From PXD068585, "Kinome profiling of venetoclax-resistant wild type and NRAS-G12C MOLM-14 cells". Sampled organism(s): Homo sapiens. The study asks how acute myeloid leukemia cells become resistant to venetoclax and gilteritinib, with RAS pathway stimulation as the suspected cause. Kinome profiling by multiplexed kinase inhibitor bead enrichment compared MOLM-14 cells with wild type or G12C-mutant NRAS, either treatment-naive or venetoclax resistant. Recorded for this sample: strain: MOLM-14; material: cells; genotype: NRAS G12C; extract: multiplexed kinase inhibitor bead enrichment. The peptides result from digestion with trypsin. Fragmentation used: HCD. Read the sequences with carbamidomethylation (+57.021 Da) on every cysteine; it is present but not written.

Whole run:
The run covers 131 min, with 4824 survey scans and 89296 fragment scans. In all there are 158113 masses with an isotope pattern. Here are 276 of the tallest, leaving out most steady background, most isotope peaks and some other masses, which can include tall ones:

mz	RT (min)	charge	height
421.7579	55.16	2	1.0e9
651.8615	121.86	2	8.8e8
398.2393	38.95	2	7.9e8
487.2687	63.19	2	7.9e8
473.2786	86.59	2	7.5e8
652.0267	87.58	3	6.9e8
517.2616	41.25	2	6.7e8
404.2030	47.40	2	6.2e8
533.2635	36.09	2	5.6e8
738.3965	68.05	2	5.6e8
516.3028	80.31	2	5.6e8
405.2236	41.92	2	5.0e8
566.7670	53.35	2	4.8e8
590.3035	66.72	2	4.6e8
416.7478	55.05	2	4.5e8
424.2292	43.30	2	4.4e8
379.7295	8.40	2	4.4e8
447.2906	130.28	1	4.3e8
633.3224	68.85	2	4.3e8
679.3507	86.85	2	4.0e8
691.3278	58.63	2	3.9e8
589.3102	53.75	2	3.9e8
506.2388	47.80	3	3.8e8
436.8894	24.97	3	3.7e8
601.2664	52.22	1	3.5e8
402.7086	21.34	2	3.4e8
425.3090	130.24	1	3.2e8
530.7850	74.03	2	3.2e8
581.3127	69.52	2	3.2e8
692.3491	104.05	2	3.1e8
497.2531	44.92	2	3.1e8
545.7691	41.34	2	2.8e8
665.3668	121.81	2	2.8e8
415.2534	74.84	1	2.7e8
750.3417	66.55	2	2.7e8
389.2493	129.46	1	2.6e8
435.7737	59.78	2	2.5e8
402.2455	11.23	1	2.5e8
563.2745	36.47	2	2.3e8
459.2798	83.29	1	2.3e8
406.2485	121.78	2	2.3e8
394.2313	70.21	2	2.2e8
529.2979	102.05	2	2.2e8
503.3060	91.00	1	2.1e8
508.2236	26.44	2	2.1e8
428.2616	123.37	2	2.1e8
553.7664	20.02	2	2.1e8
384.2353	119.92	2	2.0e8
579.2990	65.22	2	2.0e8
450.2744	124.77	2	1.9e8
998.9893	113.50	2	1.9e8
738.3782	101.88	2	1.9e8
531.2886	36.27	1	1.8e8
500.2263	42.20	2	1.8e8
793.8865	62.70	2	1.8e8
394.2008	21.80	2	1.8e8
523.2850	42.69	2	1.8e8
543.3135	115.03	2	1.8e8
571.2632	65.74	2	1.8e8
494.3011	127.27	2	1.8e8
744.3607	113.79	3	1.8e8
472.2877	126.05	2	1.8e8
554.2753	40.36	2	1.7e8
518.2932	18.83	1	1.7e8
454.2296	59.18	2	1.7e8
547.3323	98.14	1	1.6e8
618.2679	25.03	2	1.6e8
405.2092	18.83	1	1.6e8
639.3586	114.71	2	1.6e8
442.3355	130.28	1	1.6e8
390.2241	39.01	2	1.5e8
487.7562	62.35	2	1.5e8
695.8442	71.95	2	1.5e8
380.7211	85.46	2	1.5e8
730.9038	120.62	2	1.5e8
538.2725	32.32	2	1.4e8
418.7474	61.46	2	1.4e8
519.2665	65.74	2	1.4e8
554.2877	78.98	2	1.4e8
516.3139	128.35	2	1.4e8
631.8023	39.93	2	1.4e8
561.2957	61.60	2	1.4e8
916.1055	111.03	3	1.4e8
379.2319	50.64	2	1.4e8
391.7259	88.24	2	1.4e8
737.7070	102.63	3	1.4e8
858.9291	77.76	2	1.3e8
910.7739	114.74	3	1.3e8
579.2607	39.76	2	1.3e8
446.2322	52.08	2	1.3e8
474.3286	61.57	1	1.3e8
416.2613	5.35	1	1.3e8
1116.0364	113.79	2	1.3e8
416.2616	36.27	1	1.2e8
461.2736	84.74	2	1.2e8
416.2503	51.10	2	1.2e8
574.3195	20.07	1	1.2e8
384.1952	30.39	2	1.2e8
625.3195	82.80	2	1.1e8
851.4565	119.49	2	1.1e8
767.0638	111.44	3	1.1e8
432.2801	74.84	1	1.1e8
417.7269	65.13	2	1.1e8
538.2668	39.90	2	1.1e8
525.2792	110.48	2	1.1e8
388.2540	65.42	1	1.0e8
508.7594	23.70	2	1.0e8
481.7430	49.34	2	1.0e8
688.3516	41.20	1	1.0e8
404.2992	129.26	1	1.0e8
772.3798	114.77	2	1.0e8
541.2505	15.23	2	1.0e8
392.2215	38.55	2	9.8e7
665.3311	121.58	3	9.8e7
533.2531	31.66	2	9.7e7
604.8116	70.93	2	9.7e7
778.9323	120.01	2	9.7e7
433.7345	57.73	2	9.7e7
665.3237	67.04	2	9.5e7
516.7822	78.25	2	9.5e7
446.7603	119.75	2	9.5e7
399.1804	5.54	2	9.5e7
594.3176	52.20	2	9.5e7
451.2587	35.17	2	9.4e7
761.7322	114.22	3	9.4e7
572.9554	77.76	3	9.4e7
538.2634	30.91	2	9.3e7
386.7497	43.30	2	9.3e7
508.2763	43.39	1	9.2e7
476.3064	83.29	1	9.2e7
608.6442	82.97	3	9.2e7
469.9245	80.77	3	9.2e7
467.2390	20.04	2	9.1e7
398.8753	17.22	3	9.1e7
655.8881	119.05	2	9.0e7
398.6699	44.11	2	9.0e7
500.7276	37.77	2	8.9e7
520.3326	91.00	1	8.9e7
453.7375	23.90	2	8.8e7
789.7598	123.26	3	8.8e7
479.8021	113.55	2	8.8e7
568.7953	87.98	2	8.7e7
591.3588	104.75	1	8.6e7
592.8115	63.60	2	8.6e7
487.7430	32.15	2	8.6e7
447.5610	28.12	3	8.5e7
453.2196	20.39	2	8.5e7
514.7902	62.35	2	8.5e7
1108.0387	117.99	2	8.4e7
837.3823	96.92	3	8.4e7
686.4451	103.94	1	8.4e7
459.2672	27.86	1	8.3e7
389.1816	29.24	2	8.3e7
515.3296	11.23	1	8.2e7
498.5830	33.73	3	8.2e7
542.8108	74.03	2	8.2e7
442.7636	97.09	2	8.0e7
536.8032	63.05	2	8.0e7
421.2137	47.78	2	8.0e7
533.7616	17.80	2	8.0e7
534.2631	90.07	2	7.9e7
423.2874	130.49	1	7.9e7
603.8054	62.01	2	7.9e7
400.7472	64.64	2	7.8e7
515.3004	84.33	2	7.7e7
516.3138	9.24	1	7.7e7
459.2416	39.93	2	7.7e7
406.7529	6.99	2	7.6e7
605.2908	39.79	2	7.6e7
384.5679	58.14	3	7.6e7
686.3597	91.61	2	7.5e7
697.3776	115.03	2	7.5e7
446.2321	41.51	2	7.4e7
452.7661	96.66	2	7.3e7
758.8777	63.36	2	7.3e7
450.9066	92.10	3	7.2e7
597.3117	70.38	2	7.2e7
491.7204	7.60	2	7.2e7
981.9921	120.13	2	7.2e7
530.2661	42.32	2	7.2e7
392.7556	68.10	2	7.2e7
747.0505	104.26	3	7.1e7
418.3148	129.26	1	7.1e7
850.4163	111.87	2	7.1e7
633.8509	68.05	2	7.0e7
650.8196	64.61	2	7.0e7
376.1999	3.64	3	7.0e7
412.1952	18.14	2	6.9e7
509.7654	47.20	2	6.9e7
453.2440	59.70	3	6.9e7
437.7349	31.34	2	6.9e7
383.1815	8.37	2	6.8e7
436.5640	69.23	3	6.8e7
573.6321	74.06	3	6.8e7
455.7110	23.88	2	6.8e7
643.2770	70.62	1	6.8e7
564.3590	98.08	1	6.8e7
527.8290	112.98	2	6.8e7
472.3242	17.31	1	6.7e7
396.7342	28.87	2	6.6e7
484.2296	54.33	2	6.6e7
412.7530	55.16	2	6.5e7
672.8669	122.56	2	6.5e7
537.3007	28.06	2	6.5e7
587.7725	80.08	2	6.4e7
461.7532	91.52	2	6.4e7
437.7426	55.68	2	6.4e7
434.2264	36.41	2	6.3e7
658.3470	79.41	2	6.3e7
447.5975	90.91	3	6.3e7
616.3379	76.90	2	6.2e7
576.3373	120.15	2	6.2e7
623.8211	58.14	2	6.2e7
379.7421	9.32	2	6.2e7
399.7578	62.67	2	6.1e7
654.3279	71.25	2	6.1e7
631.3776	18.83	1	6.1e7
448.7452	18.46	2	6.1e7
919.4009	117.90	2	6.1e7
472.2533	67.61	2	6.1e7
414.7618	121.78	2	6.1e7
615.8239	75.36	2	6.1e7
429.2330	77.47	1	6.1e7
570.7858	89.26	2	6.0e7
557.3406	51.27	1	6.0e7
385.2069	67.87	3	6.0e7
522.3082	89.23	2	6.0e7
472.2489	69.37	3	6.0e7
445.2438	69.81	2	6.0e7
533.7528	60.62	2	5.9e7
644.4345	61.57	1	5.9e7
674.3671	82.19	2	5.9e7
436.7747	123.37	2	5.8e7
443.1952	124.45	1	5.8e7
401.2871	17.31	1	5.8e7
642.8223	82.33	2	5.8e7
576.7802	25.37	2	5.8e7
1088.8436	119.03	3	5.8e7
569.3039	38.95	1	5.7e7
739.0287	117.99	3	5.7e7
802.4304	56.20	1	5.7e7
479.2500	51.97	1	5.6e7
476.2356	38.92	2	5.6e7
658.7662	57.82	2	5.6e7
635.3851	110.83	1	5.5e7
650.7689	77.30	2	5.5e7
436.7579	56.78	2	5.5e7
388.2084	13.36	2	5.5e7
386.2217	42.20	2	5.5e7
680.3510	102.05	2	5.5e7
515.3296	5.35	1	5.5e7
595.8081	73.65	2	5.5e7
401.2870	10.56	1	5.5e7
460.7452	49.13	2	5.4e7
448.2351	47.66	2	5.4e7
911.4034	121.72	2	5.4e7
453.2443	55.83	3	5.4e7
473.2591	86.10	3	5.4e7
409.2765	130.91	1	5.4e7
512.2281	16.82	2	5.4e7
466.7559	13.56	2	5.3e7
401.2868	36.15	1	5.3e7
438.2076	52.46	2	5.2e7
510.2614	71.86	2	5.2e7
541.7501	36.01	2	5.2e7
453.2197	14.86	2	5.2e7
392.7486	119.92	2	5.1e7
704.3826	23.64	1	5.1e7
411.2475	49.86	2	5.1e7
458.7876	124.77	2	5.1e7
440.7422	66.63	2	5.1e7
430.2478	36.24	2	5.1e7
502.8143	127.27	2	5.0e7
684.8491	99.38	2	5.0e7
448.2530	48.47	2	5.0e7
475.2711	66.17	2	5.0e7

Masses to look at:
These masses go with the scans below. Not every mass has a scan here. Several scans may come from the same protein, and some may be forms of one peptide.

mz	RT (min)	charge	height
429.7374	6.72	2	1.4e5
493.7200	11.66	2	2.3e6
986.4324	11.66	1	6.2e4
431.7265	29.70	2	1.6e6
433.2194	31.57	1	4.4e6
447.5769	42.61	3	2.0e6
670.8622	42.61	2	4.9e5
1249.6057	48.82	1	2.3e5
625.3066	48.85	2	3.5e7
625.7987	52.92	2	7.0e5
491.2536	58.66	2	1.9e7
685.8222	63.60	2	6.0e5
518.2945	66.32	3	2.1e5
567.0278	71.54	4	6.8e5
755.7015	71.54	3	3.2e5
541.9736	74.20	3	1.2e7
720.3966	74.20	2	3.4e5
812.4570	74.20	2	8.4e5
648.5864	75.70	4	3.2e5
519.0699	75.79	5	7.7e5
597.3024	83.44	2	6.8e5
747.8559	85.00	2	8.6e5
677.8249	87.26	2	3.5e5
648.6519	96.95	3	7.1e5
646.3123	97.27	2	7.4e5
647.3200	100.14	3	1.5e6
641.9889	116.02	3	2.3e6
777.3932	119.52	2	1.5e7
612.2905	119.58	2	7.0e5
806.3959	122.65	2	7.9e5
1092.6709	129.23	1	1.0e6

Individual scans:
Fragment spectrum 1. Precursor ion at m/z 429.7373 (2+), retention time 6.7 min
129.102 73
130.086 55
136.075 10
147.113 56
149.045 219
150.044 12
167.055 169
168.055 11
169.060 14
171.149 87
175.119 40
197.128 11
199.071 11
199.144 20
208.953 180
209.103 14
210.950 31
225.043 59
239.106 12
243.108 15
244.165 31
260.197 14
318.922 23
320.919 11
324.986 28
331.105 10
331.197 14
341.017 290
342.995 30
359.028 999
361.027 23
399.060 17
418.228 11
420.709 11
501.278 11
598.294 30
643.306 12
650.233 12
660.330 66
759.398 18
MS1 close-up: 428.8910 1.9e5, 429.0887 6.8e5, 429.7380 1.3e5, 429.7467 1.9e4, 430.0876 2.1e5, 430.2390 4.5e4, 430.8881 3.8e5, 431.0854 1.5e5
Ions assigned:
147.113 y1 +K
244.165 y2 +P
331.197 y3 +S
418.228 y4 +S
660.330 y6 +NQ
759.398 y7 +V
199.144 b2 +VV
129.102 y1-H2O
130.086 y1-NH3
643.306 y6-NH3
171.149 a2
Likeliest peptide: VVNQSSPK
Assignment confidence: 90%
Alternative assignments: none

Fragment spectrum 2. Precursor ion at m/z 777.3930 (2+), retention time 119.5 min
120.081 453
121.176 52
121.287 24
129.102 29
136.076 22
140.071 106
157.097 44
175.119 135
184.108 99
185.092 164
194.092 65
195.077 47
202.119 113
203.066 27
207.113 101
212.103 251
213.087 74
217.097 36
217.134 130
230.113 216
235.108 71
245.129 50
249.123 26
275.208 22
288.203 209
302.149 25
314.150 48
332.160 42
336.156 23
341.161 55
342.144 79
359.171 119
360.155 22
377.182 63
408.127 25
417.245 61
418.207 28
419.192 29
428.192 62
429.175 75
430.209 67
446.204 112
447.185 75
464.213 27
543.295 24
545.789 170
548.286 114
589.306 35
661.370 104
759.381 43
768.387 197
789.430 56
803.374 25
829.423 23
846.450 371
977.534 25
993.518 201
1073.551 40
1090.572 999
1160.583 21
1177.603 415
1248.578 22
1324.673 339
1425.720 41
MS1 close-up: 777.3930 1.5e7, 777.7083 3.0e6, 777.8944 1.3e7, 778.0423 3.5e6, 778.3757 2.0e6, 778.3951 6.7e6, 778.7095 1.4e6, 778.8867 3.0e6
Ions assigned:
175.119 y1 +R
288.203 y2 +I
417.245 y3 +E
548.286 y4 +M
661.370 y5 +I
789.430 y6 +Q
846.450 y7 +G
993.518 y8 +F
1090.572 y9 +P
545.789 y9++
1177.603 y10 +S
589.306 y10++
1324.673 y11 +F
1425.720 y12 +T
230.113 b2 +QT
377.182 b3 +F
464.213 b4 +S
829.423 y7-NH3
1073.551 y9-NH3
1160.583 y10-NH3
212.103 b2-H2O
213.087 b2-NH3
359.171 b3-H2O
360.155 b3-NH3
446.204 b4-H2O
447.185 b4-NH3
1248.578 b11-H2O
202.119 a2
768.387 precursor-H2O++
157.097 int(SP-CO)
185.092 int(SP)
207.113 int(FS-CO)
217.097 int(FS-H2O)
217.134 int(PF-CO)
235.108 int(FS)
245.129 int(PF)
249.123 int(TF)
302.149 int(PFG)
314.150 int(FSP-H2O)
332.160 int(FSP)
336.156 int(TFS)
430.209 int(PFGQ)
543.295 int(PFGQI)
120.081 immonium F
Likeliest peptide: QTFSPFGQIMEIR
Assignment confidence: 99%
Alternative assignments: none

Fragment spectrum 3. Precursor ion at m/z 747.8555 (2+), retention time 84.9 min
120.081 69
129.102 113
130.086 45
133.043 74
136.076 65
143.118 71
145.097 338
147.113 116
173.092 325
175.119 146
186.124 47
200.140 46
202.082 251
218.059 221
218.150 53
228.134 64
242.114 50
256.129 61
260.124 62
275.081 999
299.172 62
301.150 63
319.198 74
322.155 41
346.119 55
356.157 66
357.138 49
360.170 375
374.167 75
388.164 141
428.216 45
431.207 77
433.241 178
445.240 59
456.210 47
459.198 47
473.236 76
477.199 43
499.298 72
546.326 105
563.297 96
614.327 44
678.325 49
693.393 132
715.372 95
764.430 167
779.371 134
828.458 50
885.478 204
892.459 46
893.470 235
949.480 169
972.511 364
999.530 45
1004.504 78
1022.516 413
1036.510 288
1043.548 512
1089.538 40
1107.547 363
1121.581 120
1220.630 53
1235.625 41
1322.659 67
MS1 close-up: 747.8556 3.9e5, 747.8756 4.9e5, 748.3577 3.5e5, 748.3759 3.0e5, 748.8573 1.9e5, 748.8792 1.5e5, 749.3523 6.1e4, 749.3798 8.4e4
Ions assigned:
175.119 y1 +R
322.155 y2 +M[+15.9949]
563.297 y4 +QL
678.325 y5 +D
779.371 y6 +T
892.459 y7 +L
949.480 y8 +G
1036.510 y9 +S
1107.547 y10 +A
1220.630 y11 +I
218.059 b2 +CG
275.081 b3 +G
388.164 b4 +I
459.198 b5 +A
499.298 y4-CH4SO
614.327 y5-CH4SO
715.372 y6-CH4SO
828.458 y7-CH4SO
885.478 y8-CH4SO
972.511 y9-CH4SO
1043.548 y10-CH4SO
1089.538 y10-H2O
133.043 a1
360.170 a4
431.207 a5
228.134 int(GGI)
299.172 int(GGIA)
Likeliest peptide: CGGIASGLTDQLM[+15.9949]R
Assignment confidence: 99%
Alternative assignments: none

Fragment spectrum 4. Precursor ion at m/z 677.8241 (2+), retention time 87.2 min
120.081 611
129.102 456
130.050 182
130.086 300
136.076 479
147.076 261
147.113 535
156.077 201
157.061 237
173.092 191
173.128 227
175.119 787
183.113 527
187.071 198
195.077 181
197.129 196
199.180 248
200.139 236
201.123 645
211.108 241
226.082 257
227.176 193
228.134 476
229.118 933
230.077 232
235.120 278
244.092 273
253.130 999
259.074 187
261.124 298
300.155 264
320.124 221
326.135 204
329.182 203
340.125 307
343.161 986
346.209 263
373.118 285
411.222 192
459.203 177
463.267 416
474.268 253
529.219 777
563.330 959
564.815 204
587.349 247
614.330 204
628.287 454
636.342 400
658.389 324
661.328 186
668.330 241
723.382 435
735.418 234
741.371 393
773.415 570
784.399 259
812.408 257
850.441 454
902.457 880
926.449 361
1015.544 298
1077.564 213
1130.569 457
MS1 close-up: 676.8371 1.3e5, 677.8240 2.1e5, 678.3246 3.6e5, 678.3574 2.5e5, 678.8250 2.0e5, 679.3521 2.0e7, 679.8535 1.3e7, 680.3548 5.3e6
Ions assigned:
147.076 y1 +Q
529.219 y5
628.287 y6 +V
741.371 y7 +I
812.408 y8 +A
926.449 y9 +N
229.118 b2 +LD
300.155 b3 +A
130.050 y1-NH3
187.071 y2-NH3
244.092 y3-NH3
211.108 b2-H2O
201.123 a2
Likeliest peptide: LDAENAIVHMGGQ
Assignment confidence: 99%
Alternative assignments: none

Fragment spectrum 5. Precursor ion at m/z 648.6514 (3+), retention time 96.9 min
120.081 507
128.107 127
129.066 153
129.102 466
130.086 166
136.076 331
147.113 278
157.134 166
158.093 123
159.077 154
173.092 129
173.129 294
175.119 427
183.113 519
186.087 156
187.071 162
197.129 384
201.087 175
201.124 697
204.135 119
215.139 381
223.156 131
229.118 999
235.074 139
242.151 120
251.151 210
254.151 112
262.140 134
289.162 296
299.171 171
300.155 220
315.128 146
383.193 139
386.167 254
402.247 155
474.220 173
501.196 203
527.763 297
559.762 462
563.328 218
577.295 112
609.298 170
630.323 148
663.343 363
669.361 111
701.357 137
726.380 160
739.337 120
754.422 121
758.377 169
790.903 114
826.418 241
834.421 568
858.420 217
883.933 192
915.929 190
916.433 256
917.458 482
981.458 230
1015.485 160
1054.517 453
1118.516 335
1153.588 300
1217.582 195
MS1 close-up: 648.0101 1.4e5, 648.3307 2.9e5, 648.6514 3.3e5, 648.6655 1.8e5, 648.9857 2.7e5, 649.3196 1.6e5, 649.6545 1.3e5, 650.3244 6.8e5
Relative to scan 4, the neutral mass is about 589.30 Da heavier. Shared peaks include that scan's b2 and b3. Moved by the same mass: scan 4's y5 to 1118.516 (y10 here), y6 to 1217.582 (y11 here).
Ions assigned:
175.119 y1 +R
289.162 y3 +GG
402.247 y4 +L
834.421 y8
981.458 y9 +M[+15.9949]
1118.516 y10 +H
559.762 y10++
1217.582 y11 +V
609.298 y11++
701.357 y13++ +AI
758.377 y14++ +N
858.420 y16++ +AE
915.929 y17++ +D
229.118 b2 +LD
300.155 b3 +A
158.093 y1-NH3
917.458 y9-CH4SO
1054.517 y10-CH4SO
527.763 y10-CH4SO++
1153.588 y11-CH4SO
577.295 y11-CH4SO++
669.361 y13-CH4SO++
726.380 y14-CH4SO++
826.418 y16-CH4SO++
883.933 y17-CH4SO++
201.124 a2
299.171 int(NAI)
315.128 int(AEN)
386.167 int(AENA)
916.433 y17++ isotope
Likeliest peptide: LDAENAIVHM[+15.9949]GGQW[+3.9949]LGGR
Assignment confidence: 85%
Alternative assignments: none

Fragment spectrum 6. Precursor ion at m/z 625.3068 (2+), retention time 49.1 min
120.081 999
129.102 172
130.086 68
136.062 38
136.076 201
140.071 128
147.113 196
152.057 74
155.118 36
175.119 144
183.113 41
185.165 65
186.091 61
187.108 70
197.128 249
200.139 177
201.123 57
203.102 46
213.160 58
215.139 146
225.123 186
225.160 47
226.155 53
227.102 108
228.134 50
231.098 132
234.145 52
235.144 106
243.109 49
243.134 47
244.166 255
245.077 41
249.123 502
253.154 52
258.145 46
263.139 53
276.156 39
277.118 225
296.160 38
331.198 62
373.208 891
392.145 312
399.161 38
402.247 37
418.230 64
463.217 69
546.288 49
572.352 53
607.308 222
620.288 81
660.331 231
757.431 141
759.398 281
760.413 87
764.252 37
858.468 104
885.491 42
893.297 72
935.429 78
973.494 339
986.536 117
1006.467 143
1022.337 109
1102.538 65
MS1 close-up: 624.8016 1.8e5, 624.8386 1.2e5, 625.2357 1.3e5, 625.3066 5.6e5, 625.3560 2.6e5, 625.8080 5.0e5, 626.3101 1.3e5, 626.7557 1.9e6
Compared with scan 1, the neutral mass is about 391.14 Da heavier. The peaks in common include that scan's y1, y2, y3, y4, y6 and y7.
Ions assigned:
147.113 y1 +K
244.166 y2 +P
331.198 y3 +S
418.230 y4 +S
546.288 y5 +Q
660.331 y6 +N
759.398 y7 +V
858.468 y8 +V
973.494 y9 +D
1102.538 y10 +E
277.118 b2 +FE
392.145 b3 +D
129.102 y1-H2O
130.086 y1-NH3
226.155 y2-H2O
249.123 a2
243.109 int(NQ)
245.077 int(ED)
120.081 immonium F
Likeliest peptide: FEDVVNQSSPK
Assignment confidence: 99%
Alternative assignments: none

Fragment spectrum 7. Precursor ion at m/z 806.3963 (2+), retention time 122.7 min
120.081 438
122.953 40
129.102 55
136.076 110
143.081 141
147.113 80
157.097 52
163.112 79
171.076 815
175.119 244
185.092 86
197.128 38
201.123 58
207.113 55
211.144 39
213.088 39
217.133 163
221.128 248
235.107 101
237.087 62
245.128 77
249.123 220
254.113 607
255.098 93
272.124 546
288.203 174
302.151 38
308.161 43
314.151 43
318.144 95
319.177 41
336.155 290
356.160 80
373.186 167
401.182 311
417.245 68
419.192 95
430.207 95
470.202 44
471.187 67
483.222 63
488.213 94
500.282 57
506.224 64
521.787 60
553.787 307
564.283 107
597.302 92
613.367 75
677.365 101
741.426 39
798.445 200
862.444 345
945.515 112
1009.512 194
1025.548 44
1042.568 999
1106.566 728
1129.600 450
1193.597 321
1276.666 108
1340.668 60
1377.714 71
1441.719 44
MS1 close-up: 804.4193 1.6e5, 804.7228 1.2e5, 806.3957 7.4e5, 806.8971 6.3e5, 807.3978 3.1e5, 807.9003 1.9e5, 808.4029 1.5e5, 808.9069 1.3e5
Compared with scan 2, this peptide measures about 58.01 Da heavier. Shared peaks include that scan's y1, y2 and y3.
Ions assigned:
175.119 y1 +R
288.203 y2 +I
417.245 y3 +E
564.283 y4 +M[+15.9949]
677.365 y5 +I
862.444 y7 +GQ
1009.512 y8 +F
1106.566 y9 +P
553.787 y9++
1193.597 y10 +S
597.302 y10++
1340.668 y11 +F
1441.719 y12 +T
171.076 b1 +[+42.0106]-Q
272.124 b2 +T
419.192 b3 +F
506.224 b4 +S
500.282 y4-CH4SO
613.367 y5-CH4SO
741.426 y6-CH4SO
798.445 y7-CH4SO
945.515 y8-CH4SO
1042.568 y9-CH4SO
521.787 y9-CH4SO++
1129.600 y10-CH4SO
1276.666 y11-CH4SO
1377.714 y12-CH4SO
254.113 b2-H2O
255.098 b2-NH3
401.182 b3-H2O
488.213 b4-H2O
143.081 a1
157.097 int(SP-CO)
185.092 int(SP)
207.113 int(FS-CO)
217.133 int(PF-CO)
221.128 int(TF-CO)
235.107 int(FS)
245.128 int(PF)
249.123 int(TF)
302.151 int(PFG)
318.144 int(TFS-H2O)
336.155 int(TFS)
430.207 int(PFGQ)
120.081 immonium F
Likeliest peptide: [+42.0106]-QTFSPFGQIM[+15.9949]EIR
Assignment confidence: 90%
Alternative assignments: none

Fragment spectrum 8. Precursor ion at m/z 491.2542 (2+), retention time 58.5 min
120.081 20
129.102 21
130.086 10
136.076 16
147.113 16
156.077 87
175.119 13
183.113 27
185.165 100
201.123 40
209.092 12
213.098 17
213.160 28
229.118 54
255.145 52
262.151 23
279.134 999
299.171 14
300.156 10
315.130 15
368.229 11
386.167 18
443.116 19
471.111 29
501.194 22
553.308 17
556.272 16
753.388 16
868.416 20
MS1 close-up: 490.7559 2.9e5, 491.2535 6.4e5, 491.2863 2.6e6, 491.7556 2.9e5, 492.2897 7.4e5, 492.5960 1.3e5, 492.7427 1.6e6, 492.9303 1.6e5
Compared with scan 4, this peptide measures about 373.14 Da lighter. Shared peaks include that scan's b2 and b3. Moved by the same mass: scan 4's y5 to 156.077 (y1 here), y6 to 255.145 (y2 here), y7 to 368.229 (y3 here), y9 to 553.308 (y5 here).
Ions assigned:
156.077 y1 +H
255.145 y2 +V
368.229 y3 +I
553.308 y5 +NA
753.388 y7 +AE
868.416 y8 +D
229.118 b2 +LD
300.156 b3 +A
201.123 a2
Likeliest peptide: LDAENAIVH
Assignment confidence: 99%
Alternative assignments: none

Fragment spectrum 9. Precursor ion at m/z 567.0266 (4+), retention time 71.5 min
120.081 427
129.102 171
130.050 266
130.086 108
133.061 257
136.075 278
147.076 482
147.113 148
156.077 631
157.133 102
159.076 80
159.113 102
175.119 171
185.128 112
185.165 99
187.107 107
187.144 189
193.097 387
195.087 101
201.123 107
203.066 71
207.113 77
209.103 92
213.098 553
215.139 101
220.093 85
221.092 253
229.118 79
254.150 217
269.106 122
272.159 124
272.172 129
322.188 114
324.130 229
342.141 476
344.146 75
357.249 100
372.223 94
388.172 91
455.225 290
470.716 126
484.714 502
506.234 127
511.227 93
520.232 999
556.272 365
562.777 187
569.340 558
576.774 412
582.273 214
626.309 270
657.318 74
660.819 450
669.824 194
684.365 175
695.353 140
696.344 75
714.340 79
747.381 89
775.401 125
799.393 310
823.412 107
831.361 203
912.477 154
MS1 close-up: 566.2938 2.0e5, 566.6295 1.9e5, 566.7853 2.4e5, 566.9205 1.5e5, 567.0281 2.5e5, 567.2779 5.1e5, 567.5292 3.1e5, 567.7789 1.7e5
Ions assigned:
156.077 y1 +H
213.098 y2 +G
342.141 y3 +E
455.225 y4 +I
556.272 y5 +T
657.318 y6 +T
714.340 y7 +G
831.361 b8
484.714 b9++ +H
520.232 b10++ +A
576.774 b11++ +I
626.309 b12++ +V
669.824 b13++ +S
195.087 y2-H2O
324.130 y3-H2O
823.412 y17-H2O++
511.227 b10-H2O++
660.819 b13-H2O++
207.113 a2
157.133 int(AI-CO)
159.076 int(SA)
159.113 int(VS-CO)
185.128 int(AI)
187.107 int(VS)
187.144 int(TI-CO)
209.103 int(AH)
215.139 int(TI)
322.188 int(HAI)
120.081 immonium F
Likeliest peptide: FSTHESAAHAIVSVNGTTIEGH
Assignment confidence: 99%
Alternative assignments: none

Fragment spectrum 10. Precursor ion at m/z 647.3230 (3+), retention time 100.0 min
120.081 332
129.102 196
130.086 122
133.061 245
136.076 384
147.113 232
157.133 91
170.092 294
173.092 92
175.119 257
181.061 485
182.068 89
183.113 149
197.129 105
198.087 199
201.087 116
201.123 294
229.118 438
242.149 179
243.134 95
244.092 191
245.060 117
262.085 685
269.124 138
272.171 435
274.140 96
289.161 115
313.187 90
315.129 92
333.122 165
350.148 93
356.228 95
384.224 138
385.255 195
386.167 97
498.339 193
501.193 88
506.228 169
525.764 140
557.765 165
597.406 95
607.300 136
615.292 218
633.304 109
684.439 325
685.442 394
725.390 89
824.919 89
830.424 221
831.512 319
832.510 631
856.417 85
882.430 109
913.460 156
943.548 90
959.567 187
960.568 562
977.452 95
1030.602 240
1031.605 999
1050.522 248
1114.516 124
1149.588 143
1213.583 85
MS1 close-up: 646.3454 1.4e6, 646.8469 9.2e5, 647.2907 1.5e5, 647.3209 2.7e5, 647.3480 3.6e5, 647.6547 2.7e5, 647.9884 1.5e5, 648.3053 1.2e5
Against scan 5, the neutral mass is about 3.99 Da lighter. The peaks in common include that scan's b2, y1 and y3. Moved by the same mass, divided by the ion's charge: scan 5's y8 to 830.424, y9 to 977.452, y10 to 1114.516, y10++ to 557.765, y11 to 1213.583.
Ions assigned:
175.119 y1 +R
289.161 y3 +GG
830.424 y8
977.452 y9 +M[+15.9949]
1114.516 y10 +H
557.765 y10++
1213.583 y11 +V
607.300 y11++
856.417 y16++
229.118 b2 +LD
913.460 y9-CH4SO
1050.522 y10-CH4SO
525.764 y10-CH4SO++
1149.588 y11-CH4SO
201.123 a2
Likeliest peptide: LDAENAIVHM[+15.9949]GGQWLGGR
Assignment confidence: 90%
Alternative assignments: none
Likely also present: NM[+15.9949]AQFSVLLPR/2 at m/z 646.34, with b2 262.085, y2 272.171, b3 333.122, y3 385.255, y4 498.339, y5 597.406, y6 684.439, y7 831.512, y8 959.567, y9 1030.602

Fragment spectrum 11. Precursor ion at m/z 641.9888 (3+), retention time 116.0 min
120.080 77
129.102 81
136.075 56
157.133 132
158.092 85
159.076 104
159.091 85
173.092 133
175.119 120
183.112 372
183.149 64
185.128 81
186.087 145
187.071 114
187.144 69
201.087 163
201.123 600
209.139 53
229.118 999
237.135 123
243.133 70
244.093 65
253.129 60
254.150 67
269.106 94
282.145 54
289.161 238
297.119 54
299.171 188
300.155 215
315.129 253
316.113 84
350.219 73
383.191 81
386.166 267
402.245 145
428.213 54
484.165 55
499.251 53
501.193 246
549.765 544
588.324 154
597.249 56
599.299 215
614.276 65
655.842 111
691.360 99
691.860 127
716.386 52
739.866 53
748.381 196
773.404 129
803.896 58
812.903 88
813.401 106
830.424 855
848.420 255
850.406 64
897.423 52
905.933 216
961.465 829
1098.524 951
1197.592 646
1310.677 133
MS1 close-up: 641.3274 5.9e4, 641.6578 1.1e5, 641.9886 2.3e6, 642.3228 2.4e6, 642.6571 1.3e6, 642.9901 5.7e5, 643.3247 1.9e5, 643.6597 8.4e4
Relative to scan 10, this peptide measures about 16.00 Da lighter. Recurring here: that scan's b2, y1, y3 and y8. Shifted by that mass, divided by the ion's charge: scan 10's y9 to 961.465, y10 to 1098.524, y10++ to 549.765, y11 to 1197.592, y11++ to 599.299.
Ions assigned:
175.119 y1 +R
289.161 y3 +GG
402.245 y4 +L
588.324 y5 +W
716.386 y6 +Q
773.404 y7 +G
830.424 y8 +G
961.465 y9 +M
1098.524 y10 +H
549.765 y10++
1197.592 y11 +V
599.299 y11++
1310.677 y12 +I
655.842 y12++
691.360 y13++ +A
748.381 y14++ +N
812.903 y15++ +E
848.420 y16++ +A
905.933 y17++ +D
229.118 b2 +LD
300.155 b3 +A
614.276 b6 +ENA
158.092 y1-NH3
813.401 y8-NH3
739.866 y14-NH3++
803.896 y15-H2O++
897.423 y17-NH3++
282.145 b3-H2O
597.249 b6-NH3
201.123 a2
157.133 int(AI-CO)
159.076 int(DA-CO)
173.092 int(AE-CO)
185.128 int(AI)
186.087 int(NA)
187.071 int(DA)
201.087 int(AE)
209.139 int(VH-CO)
237.135 int(VH)
244.093 int(EN)
269.106 int(HM)
297.119 int(AEN-H2O)
299.171 int(NAI)
315.129 int(AEN)
316.113 int(DAE)
350.219 int(IVH)
386.166 int(AENA)
428.213 int(ENAI)
159.091 immonium W
691.860 y13++ isotope
Likeliest peptide: LDAENAIVHMGGQWLGGR
Assignment confidence: 99%
Alternative assignments: none

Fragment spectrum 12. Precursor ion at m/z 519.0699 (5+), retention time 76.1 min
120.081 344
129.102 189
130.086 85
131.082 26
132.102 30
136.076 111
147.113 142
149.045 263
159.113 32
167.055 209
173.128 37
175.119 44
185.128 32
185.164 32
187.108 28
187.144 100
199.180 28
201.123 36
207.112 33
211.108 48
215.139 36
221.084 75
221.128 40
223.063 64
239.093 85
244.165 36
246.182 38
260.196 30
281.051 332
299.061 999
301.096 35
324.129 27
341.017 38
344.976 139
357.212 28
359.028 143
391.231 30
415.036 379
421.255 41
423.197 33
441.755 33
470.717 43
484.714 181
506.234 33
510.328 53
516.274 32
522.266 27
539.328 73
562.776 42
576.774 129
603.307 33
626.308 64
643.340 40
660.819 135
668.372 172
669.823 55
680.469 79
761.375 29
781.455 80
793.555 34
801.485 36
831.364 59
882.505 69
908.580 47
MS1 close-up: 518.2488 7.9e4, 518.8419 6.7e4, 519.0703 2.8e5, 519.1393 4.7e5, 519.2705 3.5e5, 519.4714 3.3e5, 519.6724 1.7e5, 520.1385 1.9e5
Relative to scan 9, the neutral mass is about 326.24 Da heavier. Recurring here: that scan's b8, b9++, b11++, b12++ and b13++. Shifted by that mass: that scan's y2 to 539.328 (y5 here), y3 to 668.372 (y6 here), y4 to 781.455 (y7 here), y5 to 882.505 (y8 here).
Ions assigned:
147.113 y1 +K
246.182 y2 +V
173.128 y3++ +V
539.328 y5 +GH
668.372 y6 +E
781.455 y7 +I
391.231 y7++
882.505 y8 +T
441.755 y8++
831.364 b8
484.714 b9++ +H
576.774 b11++ +AI
626.308 b12++ +V
669.823 b13++ +S
129.102 y1-H2O
130.086 y1-NH3
660.819 b13-H2O++
207.112 a2
324.129 int(EGH)
421.255 int(HAIV)
423.197 int(EGHV)
120.081 immonium F
Likeliest peptide: FSTHESAAHAIVSVNGTTIEGHVVK
Assignment confidence: 99%
Alternative assignments: none
Likely also present: KDLPPLLLK/2 at m/z 518.84, with y2 260.196, b3 357.212, y6 680.469, y7 793.555, y8 908.580

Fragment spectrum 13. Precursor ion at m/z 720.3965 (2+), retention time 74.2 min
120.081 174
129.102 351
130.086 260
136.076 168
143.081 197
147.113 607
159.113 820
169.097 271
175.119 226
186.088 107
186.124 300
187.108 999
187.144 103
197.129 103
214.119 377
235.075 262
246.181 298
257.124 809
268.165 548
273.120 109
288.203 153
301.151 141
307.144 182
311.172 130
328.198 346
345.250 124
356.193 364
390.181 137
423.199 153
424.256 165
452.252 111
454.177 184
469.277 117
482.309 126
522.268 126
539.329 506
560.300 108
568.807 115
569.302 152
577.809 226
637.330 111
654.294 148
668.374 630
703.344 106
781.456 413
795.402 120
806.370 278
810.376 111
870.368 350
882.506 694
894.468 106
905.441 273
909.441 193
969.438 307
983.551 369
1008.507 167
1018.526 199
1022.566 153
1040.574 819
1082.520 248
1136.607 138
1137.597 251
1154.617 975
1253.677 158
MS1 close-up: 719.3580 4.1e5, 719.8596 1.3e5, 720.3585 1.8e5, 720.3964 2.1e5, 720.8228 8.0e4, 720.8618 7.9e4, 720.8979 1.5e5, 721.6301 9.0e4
Relative to scan 12, this peptide measures about 1151.53 Da lighter. Shared peaks include that scan's y1, y2, y5, y6, y7 and y8.
Ions assigned:
147.113 y1 +K
246.181 y2 +V
345.250 y3 +V
482.309 y4 +H
539.329 y5 +G
668.374 y6 +E
781.456 y7 +I
882.506 y8 +T
983.551 y9 +T
1040.574 y10 +G
1154.617 y11 +N
577.809 y11++
1253.677 y12 +V
187.108 b2 +VS
129.102 y1-H2O
130.086 y1-NH3
1022.566 y10-H2O
1136.607 y11-H2O
1137.597 y11-NH3
568.807 y11-H2O++
569.302 y11-NH3++
169.097 b2-H2O
268.165 b3-H2O
159.113 a2
186.124 int(VN-CO)
214.119 int(VN)
273.120 int(NGT)
301.151 int(SVN)
423.199 int(EGHV)
Likeliest peptide: VSVNGTTIEGHVVK
Assignment confidence: 99%
Alternative assignments: none

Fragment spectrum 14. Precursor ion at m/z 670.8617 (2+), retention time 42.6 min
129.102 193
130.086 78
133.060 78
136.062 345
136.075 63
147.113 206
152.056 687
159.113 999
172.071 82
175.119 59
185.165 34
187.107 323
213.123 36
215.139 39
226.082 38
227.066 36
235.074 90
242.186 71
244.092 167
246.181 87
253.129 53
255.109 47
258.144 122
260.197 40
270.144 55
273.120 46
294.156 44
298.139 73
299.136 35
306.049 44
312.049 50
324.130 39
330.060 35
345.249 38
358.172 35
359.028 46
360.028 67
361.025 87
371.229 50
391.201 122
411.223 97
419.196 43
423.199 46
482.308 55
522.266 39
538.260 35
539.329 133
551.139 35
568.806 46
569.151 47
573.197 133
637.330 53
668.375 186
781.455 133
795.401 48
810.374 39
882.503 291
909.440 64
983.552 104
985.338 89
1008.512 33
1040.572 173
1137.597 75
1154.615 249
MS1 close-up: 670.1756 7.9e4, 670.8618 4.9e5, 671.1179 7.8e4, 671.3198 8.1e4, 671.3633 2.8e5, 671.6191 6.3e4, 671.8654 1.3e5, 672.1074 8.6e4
Relative to scan 13, the neutral mass is about 99.07 Da lighter. The peaks in common include that scan's y4, y5, y6, y7, y8, y9, y10 and y11.
Ions assigned:
147.113 y1 +K
246.181 y2 +V
345.249 y3 +V
482.308 y4 +H
539.329 y5 +G
668.375 y6 +E
781.455 y7 +I
882.503 y8 +T
983.552 y9 +T
1040.572 y10 +G
1154.615 y11 +N
187.107 b2 +SV
358.172 b4 +NG
129.102 y1-H2O
130.086 y1-NH3
1137.597 y11-NH3
568.806 y11-H2O++
159.113 a2
172.071 int(NG)
215.139 int(TI)
255.109 int(NGT-H2O)
273.120 int(NGT)
294.156 int(GHV)
324.130 int(EGH)
423.199 int(EGHV)
Likeliest peptide: SVNGTTIEGHVVK
Assignment confidence: 99%
Alternative assignments: none

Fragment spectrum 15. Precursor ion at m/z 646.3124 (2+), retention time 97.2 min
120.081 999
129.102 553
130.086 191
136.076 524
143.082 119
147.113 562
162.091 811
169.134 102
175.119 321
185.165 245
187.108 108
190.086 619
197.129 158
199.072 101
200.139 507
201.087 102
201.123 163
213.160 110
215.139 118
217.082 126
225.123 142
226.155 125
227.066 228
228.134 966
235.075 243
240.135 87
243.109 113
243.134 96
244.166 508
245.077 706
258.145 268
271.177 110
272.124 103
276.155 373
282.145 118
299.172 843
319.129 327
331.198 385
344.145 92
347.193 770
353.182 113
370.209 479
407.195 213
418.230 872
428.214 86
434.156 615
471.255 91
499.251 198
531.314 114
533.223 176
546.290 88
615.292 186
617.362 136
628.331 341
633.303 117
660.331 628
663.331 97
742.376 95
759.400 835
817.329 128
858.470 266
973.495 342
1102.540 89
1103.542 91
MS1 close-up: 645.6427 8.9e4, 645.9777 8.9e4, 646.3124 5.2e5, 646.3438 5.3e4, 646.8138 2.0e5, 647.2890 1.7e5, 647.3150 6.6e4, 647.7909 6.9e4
Compared with scan 6, the neutral mass is about 42.01 Da heavier. Shared peaks include that scan's y3, y4, y5, y6, y7, y8, y9 and y10. Moved by the same mass: scan 6's b2 to 319.129, b3 to 434.156.
Ions assigned:
147.113 y1 +K
244.166 y2 +P
331.198 y3 +S
418.230 y4 +S
546.290 y5 +Q
660.331 y6 +N
759.400 y7 +V
858.470 y8 +V
973.495 y9 +D
1102.540 y10 +E
190.086 b1 +[+42.0106]-F
319.129 b2 +E
434.156 b3 +D
533.223 b4 +V
129.102 y1-H2O
130.086 y1-NH3
226.155 y2-H2O
742.376 y7-NH3
162.091 a1
217.082 int(ED-CO)
227.066 int(ED-H2O)
243.109 int(NQ)
245.077 int(ED)
272.124 int(SSP)
344.145 int(EDV)
428.214 int(DVVN)
120.081 immonium F
1103.542 y10 isotope
Likeliest peptide: [+42.0106]-FEDVVNQSSPK
Assignment confidence: 90%
Alternative assignments: none

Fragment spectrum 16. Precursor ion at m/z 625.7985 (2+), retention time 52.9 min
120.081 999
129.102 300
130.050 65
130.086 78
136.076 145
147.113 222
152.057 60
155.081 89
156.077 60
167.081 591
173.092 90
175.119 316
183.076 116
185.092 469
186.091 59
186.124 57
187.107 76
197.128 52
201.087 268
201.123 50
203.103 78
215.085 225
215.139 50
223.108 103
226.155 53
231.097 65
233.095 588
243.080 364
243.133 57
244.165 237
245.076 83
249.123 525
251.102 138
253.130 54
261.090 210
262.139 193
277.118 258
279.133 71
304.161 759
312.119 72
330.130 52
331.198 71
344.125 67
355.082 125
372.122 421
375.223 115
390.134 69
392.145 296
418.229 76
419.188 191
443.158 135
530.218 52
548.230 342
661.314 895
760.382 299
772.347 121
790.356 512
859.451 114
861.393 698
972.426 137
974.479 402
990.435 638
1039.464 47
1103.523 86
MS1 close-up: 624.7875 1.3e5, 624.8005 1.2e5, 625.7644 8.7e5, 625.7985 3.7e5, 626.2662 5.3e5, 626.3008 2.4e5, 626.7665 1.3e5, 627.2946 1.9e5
Against scan 6, the neutral mass is about 0.98 Da heavier. Shared peaks include scan 6's b2, b3, y1, y2, y3 and y4. Shifted by that mass: that scan's y6 to 661.314, y7 to 760.382, y8 to 859.451, y9 to 974.479, y10 to 1103.523.
Ions assigned:
147.113 y1 +K
244.165 y2 +P
331.198 y3 +S
418.229 y4 +S
661.314 y6 +NQ[+0.9840]
760.382 y7 +V
859.451 y8 +V
974.479 y9 +D
1103.523 y10 +E
277.118 b2 +FE
392.145 b3 +D
129.102 y1-H2O
130.086 y1-NH3
226.155 y2-H2O
249.123 a2
120.081 immonium F
Likeliest peptide: FEDVVNQ[+0.9840]SSPK
Assignment confidence: 50%
Alternative assignments: FEDVVN[+0.9840]QSSPK, probability 45%

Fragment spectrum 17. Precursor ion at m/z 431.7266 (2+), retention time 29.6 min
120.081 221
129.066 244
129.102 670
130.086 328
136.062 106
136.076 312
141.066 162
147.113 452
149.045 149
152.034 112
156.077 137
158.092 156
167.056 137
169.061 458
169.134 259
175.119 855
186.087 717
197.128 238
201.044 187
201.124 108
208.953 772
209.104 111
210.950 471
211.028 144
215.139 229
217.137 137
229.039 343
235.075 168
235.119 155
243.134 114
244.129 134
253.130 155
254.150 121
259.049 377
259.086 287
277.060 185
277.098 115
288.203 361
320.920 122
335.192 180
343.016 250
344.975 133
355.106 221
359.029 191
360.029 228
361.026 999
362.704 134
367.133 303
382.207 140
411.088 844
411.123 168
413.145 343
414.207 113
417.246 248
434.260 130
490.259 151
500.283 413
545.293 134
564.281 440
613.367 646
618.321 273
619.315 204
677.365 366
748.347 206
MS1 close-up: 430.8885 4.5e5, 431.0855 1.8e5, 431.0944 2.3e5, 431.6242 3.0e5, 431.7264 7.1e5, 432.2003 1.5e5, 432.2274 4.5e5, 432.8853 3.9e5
Compared with scan 2, this peptide measures about 691.33 Da lighter. The peaks in common include scan 2's y1, y2 and y3.
Ions assigned:
175.119 y1 +R
288.203 y2 +I
417.246 y3 +E
564.281 y4 +M[+15.9949]
677.365 y5 +I
186.087 b2 +GQ
500.283 y4-CH4SO
613.367 y5-CH4SO
169.061 b2-NH3
382.207 b4-CH4SO
158.092 a2
Likeliest peptide: GQIM[+15.9949]EIR
Assignment confidence: 99%
Alternative assignments: none

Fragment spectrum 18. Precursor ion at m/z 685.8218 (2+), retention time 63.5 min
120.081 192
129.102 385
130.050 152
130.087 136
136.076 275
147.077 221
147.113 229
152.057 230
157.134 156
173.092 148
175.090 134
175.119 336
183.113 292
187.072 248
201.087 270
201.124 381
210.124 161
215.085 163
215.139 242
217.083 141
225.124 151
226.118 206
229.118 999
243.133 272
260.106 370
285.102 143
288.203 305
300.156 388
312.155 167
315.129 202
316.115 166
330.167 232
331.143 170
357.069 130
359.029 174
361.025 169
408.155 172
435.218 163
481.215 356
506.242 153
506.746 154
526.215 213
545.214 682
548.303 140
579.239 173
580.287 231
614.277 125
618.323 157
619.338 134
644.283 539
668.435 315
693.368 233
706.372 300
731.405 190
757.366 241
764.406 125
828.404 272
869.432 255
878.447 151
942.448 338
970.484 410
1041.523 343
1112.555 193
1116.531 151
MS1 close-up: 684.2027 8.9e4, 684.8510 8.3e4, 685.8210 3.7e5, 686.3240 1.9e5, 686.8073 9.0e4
Against scan 4, this peptide measures about 16.00 Da heavier. Shared peaks include scan 4's b2, b3 and y1. Moved by the same mass: scan 4's y5 to 545.214, y6 to 644.283, y7 to 757.366, y8 to 828.404, y9 to 942.448.
Ions assigned:
147.077 y1 +Q
408.155 y4 +M[+15.9949]GG
545.214 y5 +H
644.283 y6 +V
757.366 y7 +I
828.404 y8 +A
942.448 y9 +N
229.118 b2 +LD
300.156 b3 +A
614.277 b6 +ENA
130.050 y1-NH3
187.072 y2-NH3
481.215 y5-CH4SO
580.287 y6-CH4SO
693.368 y7-CH4SO
764.406 y8-CH4SO
878.447 y9-CH4SO
526.215 b5-NH3
201.124 a2
315.129 int(AEN)
316.115 int(DAE)
Likeliest peptide: LDAENAIVHM[+15.9949]GGQ
Assignment confidence: 99%
Alternative assignments: none

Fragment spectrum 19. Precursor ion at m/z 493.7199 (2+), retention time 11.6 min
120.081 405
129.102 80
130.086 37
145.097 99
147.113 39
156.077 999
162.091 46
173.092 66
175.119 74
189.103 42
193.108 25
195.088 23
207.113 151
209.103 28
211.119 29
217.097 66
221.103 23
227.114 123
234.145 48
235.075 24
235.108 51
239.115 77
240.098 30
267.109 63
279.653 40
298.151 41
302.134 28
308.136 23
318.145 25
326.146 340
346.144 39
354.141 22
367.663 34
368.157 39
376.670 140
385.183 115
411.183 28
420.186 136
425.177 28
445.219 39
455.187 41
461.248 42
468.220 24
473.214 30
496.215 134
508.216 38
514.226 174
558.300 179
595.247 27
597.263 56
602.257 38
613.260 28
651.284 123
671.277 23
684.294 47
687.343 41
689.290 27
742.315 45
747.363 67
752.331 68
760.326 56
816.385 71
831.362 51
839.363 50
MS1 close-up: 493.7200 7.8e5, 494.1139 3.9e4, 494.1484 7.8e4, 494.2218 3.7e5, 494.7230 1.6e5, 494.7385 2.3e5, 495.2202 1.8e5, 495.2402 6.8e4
Ions assigned:
156.077 y1 +H
227.114 y2 +A
298.151 y3 +A
385.183 y4 +S
514.226 y5 +E
651.284 y6 +H
326.146 y6++
752.331 y7 +T
376.670 y7++
839.363 y8 +S
420.186 y8++
235.108 b2 +FS
473.214 b4 +TH
602.257 b5 +E
689.290 b6 +S
760.326 b7 +A
831.362 b8 +A
209.103 y2-H2O
496.215 y5-H2O
367.663 y7-H2O++
411.183 y8-H2O++
217.097 b2-H2O
318.145 b3-H2O
671.277 b6-H2O
742.315 b7-H2O
207.113 a2
445.219 a4
211.119 int(TH-CO)
221.103 int(TH-H2O)
239.115 int(TH)
267.109 int(HE)
354.141 int(HES)
368.157 int(THE)
425.177 int(HESA)
455.187 int(STHE)
120.081 immonium F
Likeliest peptide: FSTHESAAH
Assignment confidence: 99%
Alternative assignments: none

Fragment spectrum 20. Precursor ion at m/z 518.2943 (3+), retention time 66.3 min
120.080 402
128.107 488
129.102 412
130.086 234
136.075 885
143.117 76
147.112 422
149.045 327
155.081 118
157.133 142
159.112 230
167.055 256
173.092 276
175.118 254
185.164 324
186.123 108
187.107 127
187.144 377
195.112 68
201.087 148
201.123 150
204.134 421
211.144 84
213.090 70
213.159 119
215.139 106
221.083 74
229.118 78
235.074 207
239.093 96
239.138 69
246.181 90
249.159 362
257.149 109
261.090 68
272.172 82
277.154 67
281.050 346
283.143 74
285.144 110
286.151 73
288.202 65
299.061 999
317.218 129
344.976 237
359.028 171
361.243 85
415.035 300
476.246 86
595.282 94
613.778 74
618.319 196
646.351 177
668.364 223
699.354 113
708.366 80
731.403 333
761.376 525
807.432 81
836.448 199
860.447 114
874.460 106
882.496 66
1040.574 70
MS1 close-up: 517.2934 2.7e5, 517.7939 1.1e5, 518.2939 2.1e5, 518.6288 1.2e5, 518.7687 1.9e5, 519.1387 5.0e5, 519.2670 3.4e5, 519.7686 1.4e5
Against scan 13, this peptide measures about 113.08 Da heavier. Recurring here: scan 13's y1, y2, y6, y8 and y10.
Ions assigned:
147.112 y1 +K
246.181 y2 +V
668.364 y6
882.496 y8 +TI
1040.574 y10 +GT
213.159 b2 +IV
129.102 y1-H2O
130.086 y1-NH3
185.164 a2
Likeliest peptide: IVSVNGTTIEGHVVK
Assignment confidence: 85%
Alternative assignments: none

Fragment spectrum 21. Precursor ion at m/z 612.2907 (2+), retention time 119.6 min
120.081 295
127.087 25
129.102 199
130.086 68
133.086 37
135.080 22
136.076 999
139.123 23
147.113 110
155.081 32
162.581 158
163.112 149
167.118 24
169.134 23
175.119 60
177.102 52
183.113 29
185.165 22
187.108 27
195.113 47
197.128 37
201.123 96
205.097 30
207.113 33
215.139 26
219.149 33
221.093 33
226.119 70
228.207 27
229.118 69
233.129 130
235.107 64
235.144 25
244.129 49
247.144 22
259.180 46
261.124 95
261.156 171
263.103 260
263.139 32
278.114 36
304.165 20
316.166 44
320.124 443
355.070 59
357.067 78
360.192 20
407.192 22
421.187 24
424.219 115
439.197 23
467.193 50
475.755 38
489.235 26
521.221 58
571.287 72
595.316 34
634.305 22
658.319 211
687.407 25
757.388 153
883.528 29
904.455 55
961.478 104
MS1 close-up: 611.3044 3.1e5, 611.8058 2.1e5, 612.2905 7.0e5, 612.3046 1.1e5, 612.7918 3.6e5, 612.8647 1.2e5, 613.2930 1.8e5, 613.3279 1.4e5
Ions assigned:
147.113 y1 +K
261.156 y2 +N
424.219 y3 +Y
571.287 y4 +F
658.319 y5 +S
757.388 y6 +V
904.455 y7 +F
961.478 y8 +G
263.103 b2 +[+42.0106]-GY
320.124 b3 +G
467.193 b4 +F
129.102 y1-H2O
130.086 y1-NH3
244.129 y2-NH3
407.192 y3-NH3
235.107 a2
439.197 a4
177.102 int(GF-CO)
187.108 int(VS)
205.097 int(GF)
219.149 int(FV-CO)
221.093 int(YG)
247.144 int(FV)
278.114 int(YN)
304.165 int(GFV)
120.081 immonium F
136.076 immonium Y
Likeliest peptide: [+42.0106]-GYGFVSFYNK
Assignment confidence: 90%
Alternative assignments: none

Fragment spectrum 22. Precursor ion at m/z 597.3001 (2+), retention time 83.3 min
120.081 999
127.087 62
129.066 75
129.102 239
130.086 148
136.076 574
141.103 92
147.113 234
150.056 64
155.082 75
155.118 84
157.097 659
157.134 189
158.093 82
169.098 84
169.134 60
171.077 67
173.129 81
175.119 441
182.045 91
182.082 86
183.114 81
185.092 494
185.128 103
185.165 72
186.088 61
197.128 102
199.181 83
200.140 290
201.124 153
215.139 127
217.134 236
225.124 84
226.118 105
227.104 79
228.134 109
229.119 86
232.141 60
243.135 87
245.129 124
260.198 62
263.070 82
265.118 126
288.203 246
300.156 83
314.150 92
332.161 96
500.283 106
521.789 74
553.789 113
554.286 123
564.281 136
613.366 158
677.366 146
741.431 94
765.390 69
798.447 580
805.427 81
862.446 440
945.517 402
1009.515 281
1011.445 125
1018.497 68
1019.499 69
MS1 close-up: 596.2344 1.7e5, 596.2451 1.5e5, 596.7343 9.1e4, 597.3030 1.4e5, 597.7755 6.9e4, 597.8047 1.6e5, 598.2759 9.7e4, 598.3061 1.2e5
Relative to scan 17, the neutral mass is about 331.15 Da heavier. Shared peaks include scan 17's y1, y2, y4 and y5.
Ions assigned:
175.119 y1 +R
288.203 y2 +I
564.281 y4 +M[+15.9949]E
677.366 y5 +I
805.427 y6 +Q
862.446 y7 +G
1009.515 y8 +F
553.789 y9++ +P
185.092 b2 +SP
332.161 b3 +F
158.093 y1-NH3
500.283 y4-CH4SO
613.366 y5-CH4SO
741.431 y6-CH4SO
798.447 y7-CH4SO
945.517 y8-CH4SO
521.789 y9-CH4SO++
314.150 b3-H2O
157.097 a2
186.088 int(GQ)
215.139 int(EI-CO)
217.134 int(PF-CO)
225.124 int(EI-H2O)
243.135 int(EI)
245.129 int(PF)
120.081 immonium F
554.286 y9++ isotope
Likeliest peptide: SPFGQIM[+15.9949]EIR
Assignment confidence: 99%
Alternative assignments: none

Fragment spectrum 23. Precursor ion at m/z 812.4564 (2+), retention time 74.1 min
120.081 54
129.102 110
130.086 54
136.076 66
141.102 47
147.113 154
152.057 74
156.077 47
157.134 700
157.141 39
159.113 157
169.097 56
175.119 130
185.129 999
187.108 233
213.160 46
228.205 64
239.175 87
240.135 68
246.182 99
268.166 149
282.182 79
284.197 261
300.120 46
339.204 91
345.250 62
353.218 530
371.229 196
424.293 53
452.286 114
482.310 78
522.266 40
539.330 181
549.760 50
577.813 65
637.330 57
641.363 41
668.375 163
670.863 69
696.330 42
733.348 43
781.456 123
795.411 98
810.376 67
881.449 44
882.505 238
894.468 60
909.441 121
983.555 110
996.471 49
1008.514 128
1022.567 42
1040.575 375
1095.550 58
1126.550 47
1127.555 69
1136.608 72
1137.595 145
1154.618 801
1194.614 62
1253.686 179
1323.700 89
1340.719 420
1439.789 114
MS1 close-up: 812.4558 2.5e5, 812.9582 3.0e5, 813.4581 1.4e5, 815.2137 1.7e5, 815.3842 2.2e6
Compared with scan 20, the neutral mass is about 71.04 Da heavier. Shared peaks include scan 20's y1, y2, y6, y8 and y10. Moved by the same mass: scan 20's b2 to 284.197 (b3 here).
Ions assigned:
147.113 y1 +K
246.182 y2 +V
345.250 y3 +V
482.310 y4 +H
539.330 y5 +G
668.375 y6 +E
781.456 y7 +I
882.505 y8 +T
983.555 y9 +T
1040.575 y10 +G
1154.618 y11 +N
577.813 y11++
1253.686 y12 +V
1340.719 y13 +S
670.863 y13++
1439.789 y14 +V
185.129 b2 +AI
284.197 b3 +V
371.229 b4 +S
641.363 b7 +VNG
129.102 y1-H2O
130.086 y1-NH3
1022.567 y10-H2O
1136.608 y11-H2O
1137.595 y11-NH3
1323.700 y13-NH3
353.218 b4-H2O
452.286 b5-H2O
157.134 a2
159.113 int(VS-CO)
169.097 int(VS-H2O)
187.108 int(VS)
213.160 int(IV)
Likeliest peptide: AIVSVNGTTIEGHVVK
Assignment confidence: 99%
Alternative assignments: none

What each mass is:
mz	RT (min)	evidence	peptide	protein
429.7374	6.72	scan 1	VVNQSSPK	TIAL1
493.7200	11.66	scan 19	FSTHESAAH	TIAL1
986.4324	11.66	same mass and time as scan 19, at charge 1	FSTHESAAH	TIAL1
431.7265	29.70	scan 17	GQIM[+15.9949]EIR	TIAL1 (or a close relative)
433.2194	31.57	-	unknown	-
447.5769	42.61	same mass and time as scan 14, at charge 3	SVNGTTIEGHVVK	TIAL1 (or a close relative)
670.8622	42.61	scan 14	SVNGTTIEGHVVK	TIAL1 (or a close relative)
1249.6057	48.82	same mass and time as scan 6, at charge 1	FEDVVNQSSPK	TIAL1
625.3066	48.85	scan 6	FEDVVNQSSPK	TIAL1
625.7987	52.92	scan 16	FEDVVNQ[+0.9840]SSPK (site uncertain)	TIAL1
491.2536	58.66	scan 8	LDAENAIVH	TIAL1
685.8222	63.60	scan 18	LDAENAIVHM[+15.9949]GGQ	TIAL1
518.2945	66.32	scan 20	IVSVNGTTIEGHVVK	TIAL1 (or a close relative)
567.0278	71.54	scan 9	FSTHESAAHAIVSVNGTTIEGH	TIAL1
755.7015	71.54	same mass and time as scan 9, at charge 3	FSTHESAAHAIVSVNGTTIEGH	TIAL1
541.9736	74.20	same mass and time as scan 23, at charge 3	AIVSVNGTTIEGHVVK	TIAL1 (or a close relative)
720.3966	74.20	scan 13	VSVNGTTIEGHVVK	TIAL1 (or a close relative)
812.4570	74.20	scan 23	AIVSVNGTTIEGHVVK	TIAL1 (or a close relative)
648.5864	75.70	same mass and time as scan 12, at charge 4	FSTHESAAHAIVSVNGTTIEGHVVK	TIAL1
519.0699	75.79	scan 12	FSTHESAAHAIVSVNGTTIEGHVVK	TIAL1
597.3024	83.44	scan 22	SPFGQIM[+15.9949]EIR	TIAL1 (or a close relative)
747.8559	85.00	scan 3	CGGIASGLTDQLM[+15.9949]R	TIAL1
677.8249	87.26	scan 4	LDAENAIVHMGGQ	TIAL1
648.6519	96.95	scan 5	LDAENAIVHM[+15.9949]GGQW[+3.9949]LGGR	TIAL1
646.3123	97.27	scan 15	[+42.0106]-FEDVVNQSSPK	TIAL1
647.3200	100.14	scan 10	LDAENAIVHM[+15.9949]GGQWLGGR	TIAL1
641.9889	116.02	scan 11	LDAENAIVHMGGQWLGGR	TIAL1
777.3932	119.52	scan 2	QTFSPFGQIMEIR	TIAL1 (or a close relative)
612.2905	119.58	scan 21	[+42.0106]-GYGFVSFYNK	TIAL1
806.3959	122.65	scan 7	[+42.0106]-QTFSPFGQIM[+15.9949]EIR	TIAL1 (or a close relative)
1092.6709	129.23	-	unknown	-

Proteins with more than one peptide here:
- Scans 1, 2, 3, 4, 5, 6, 7, 8, 9, 10, 11, 12, 13, 14, 15, 16, 17, 18, 19, 20, 21, 22 and 23: 17 peptides of Nucleolysin TIAR (TIAL1, Q01085). These scans cover residues 139-166, 193-203, 209-235 and 247-271 of its 375 residues. 7 of the peptides could also come from a close relative.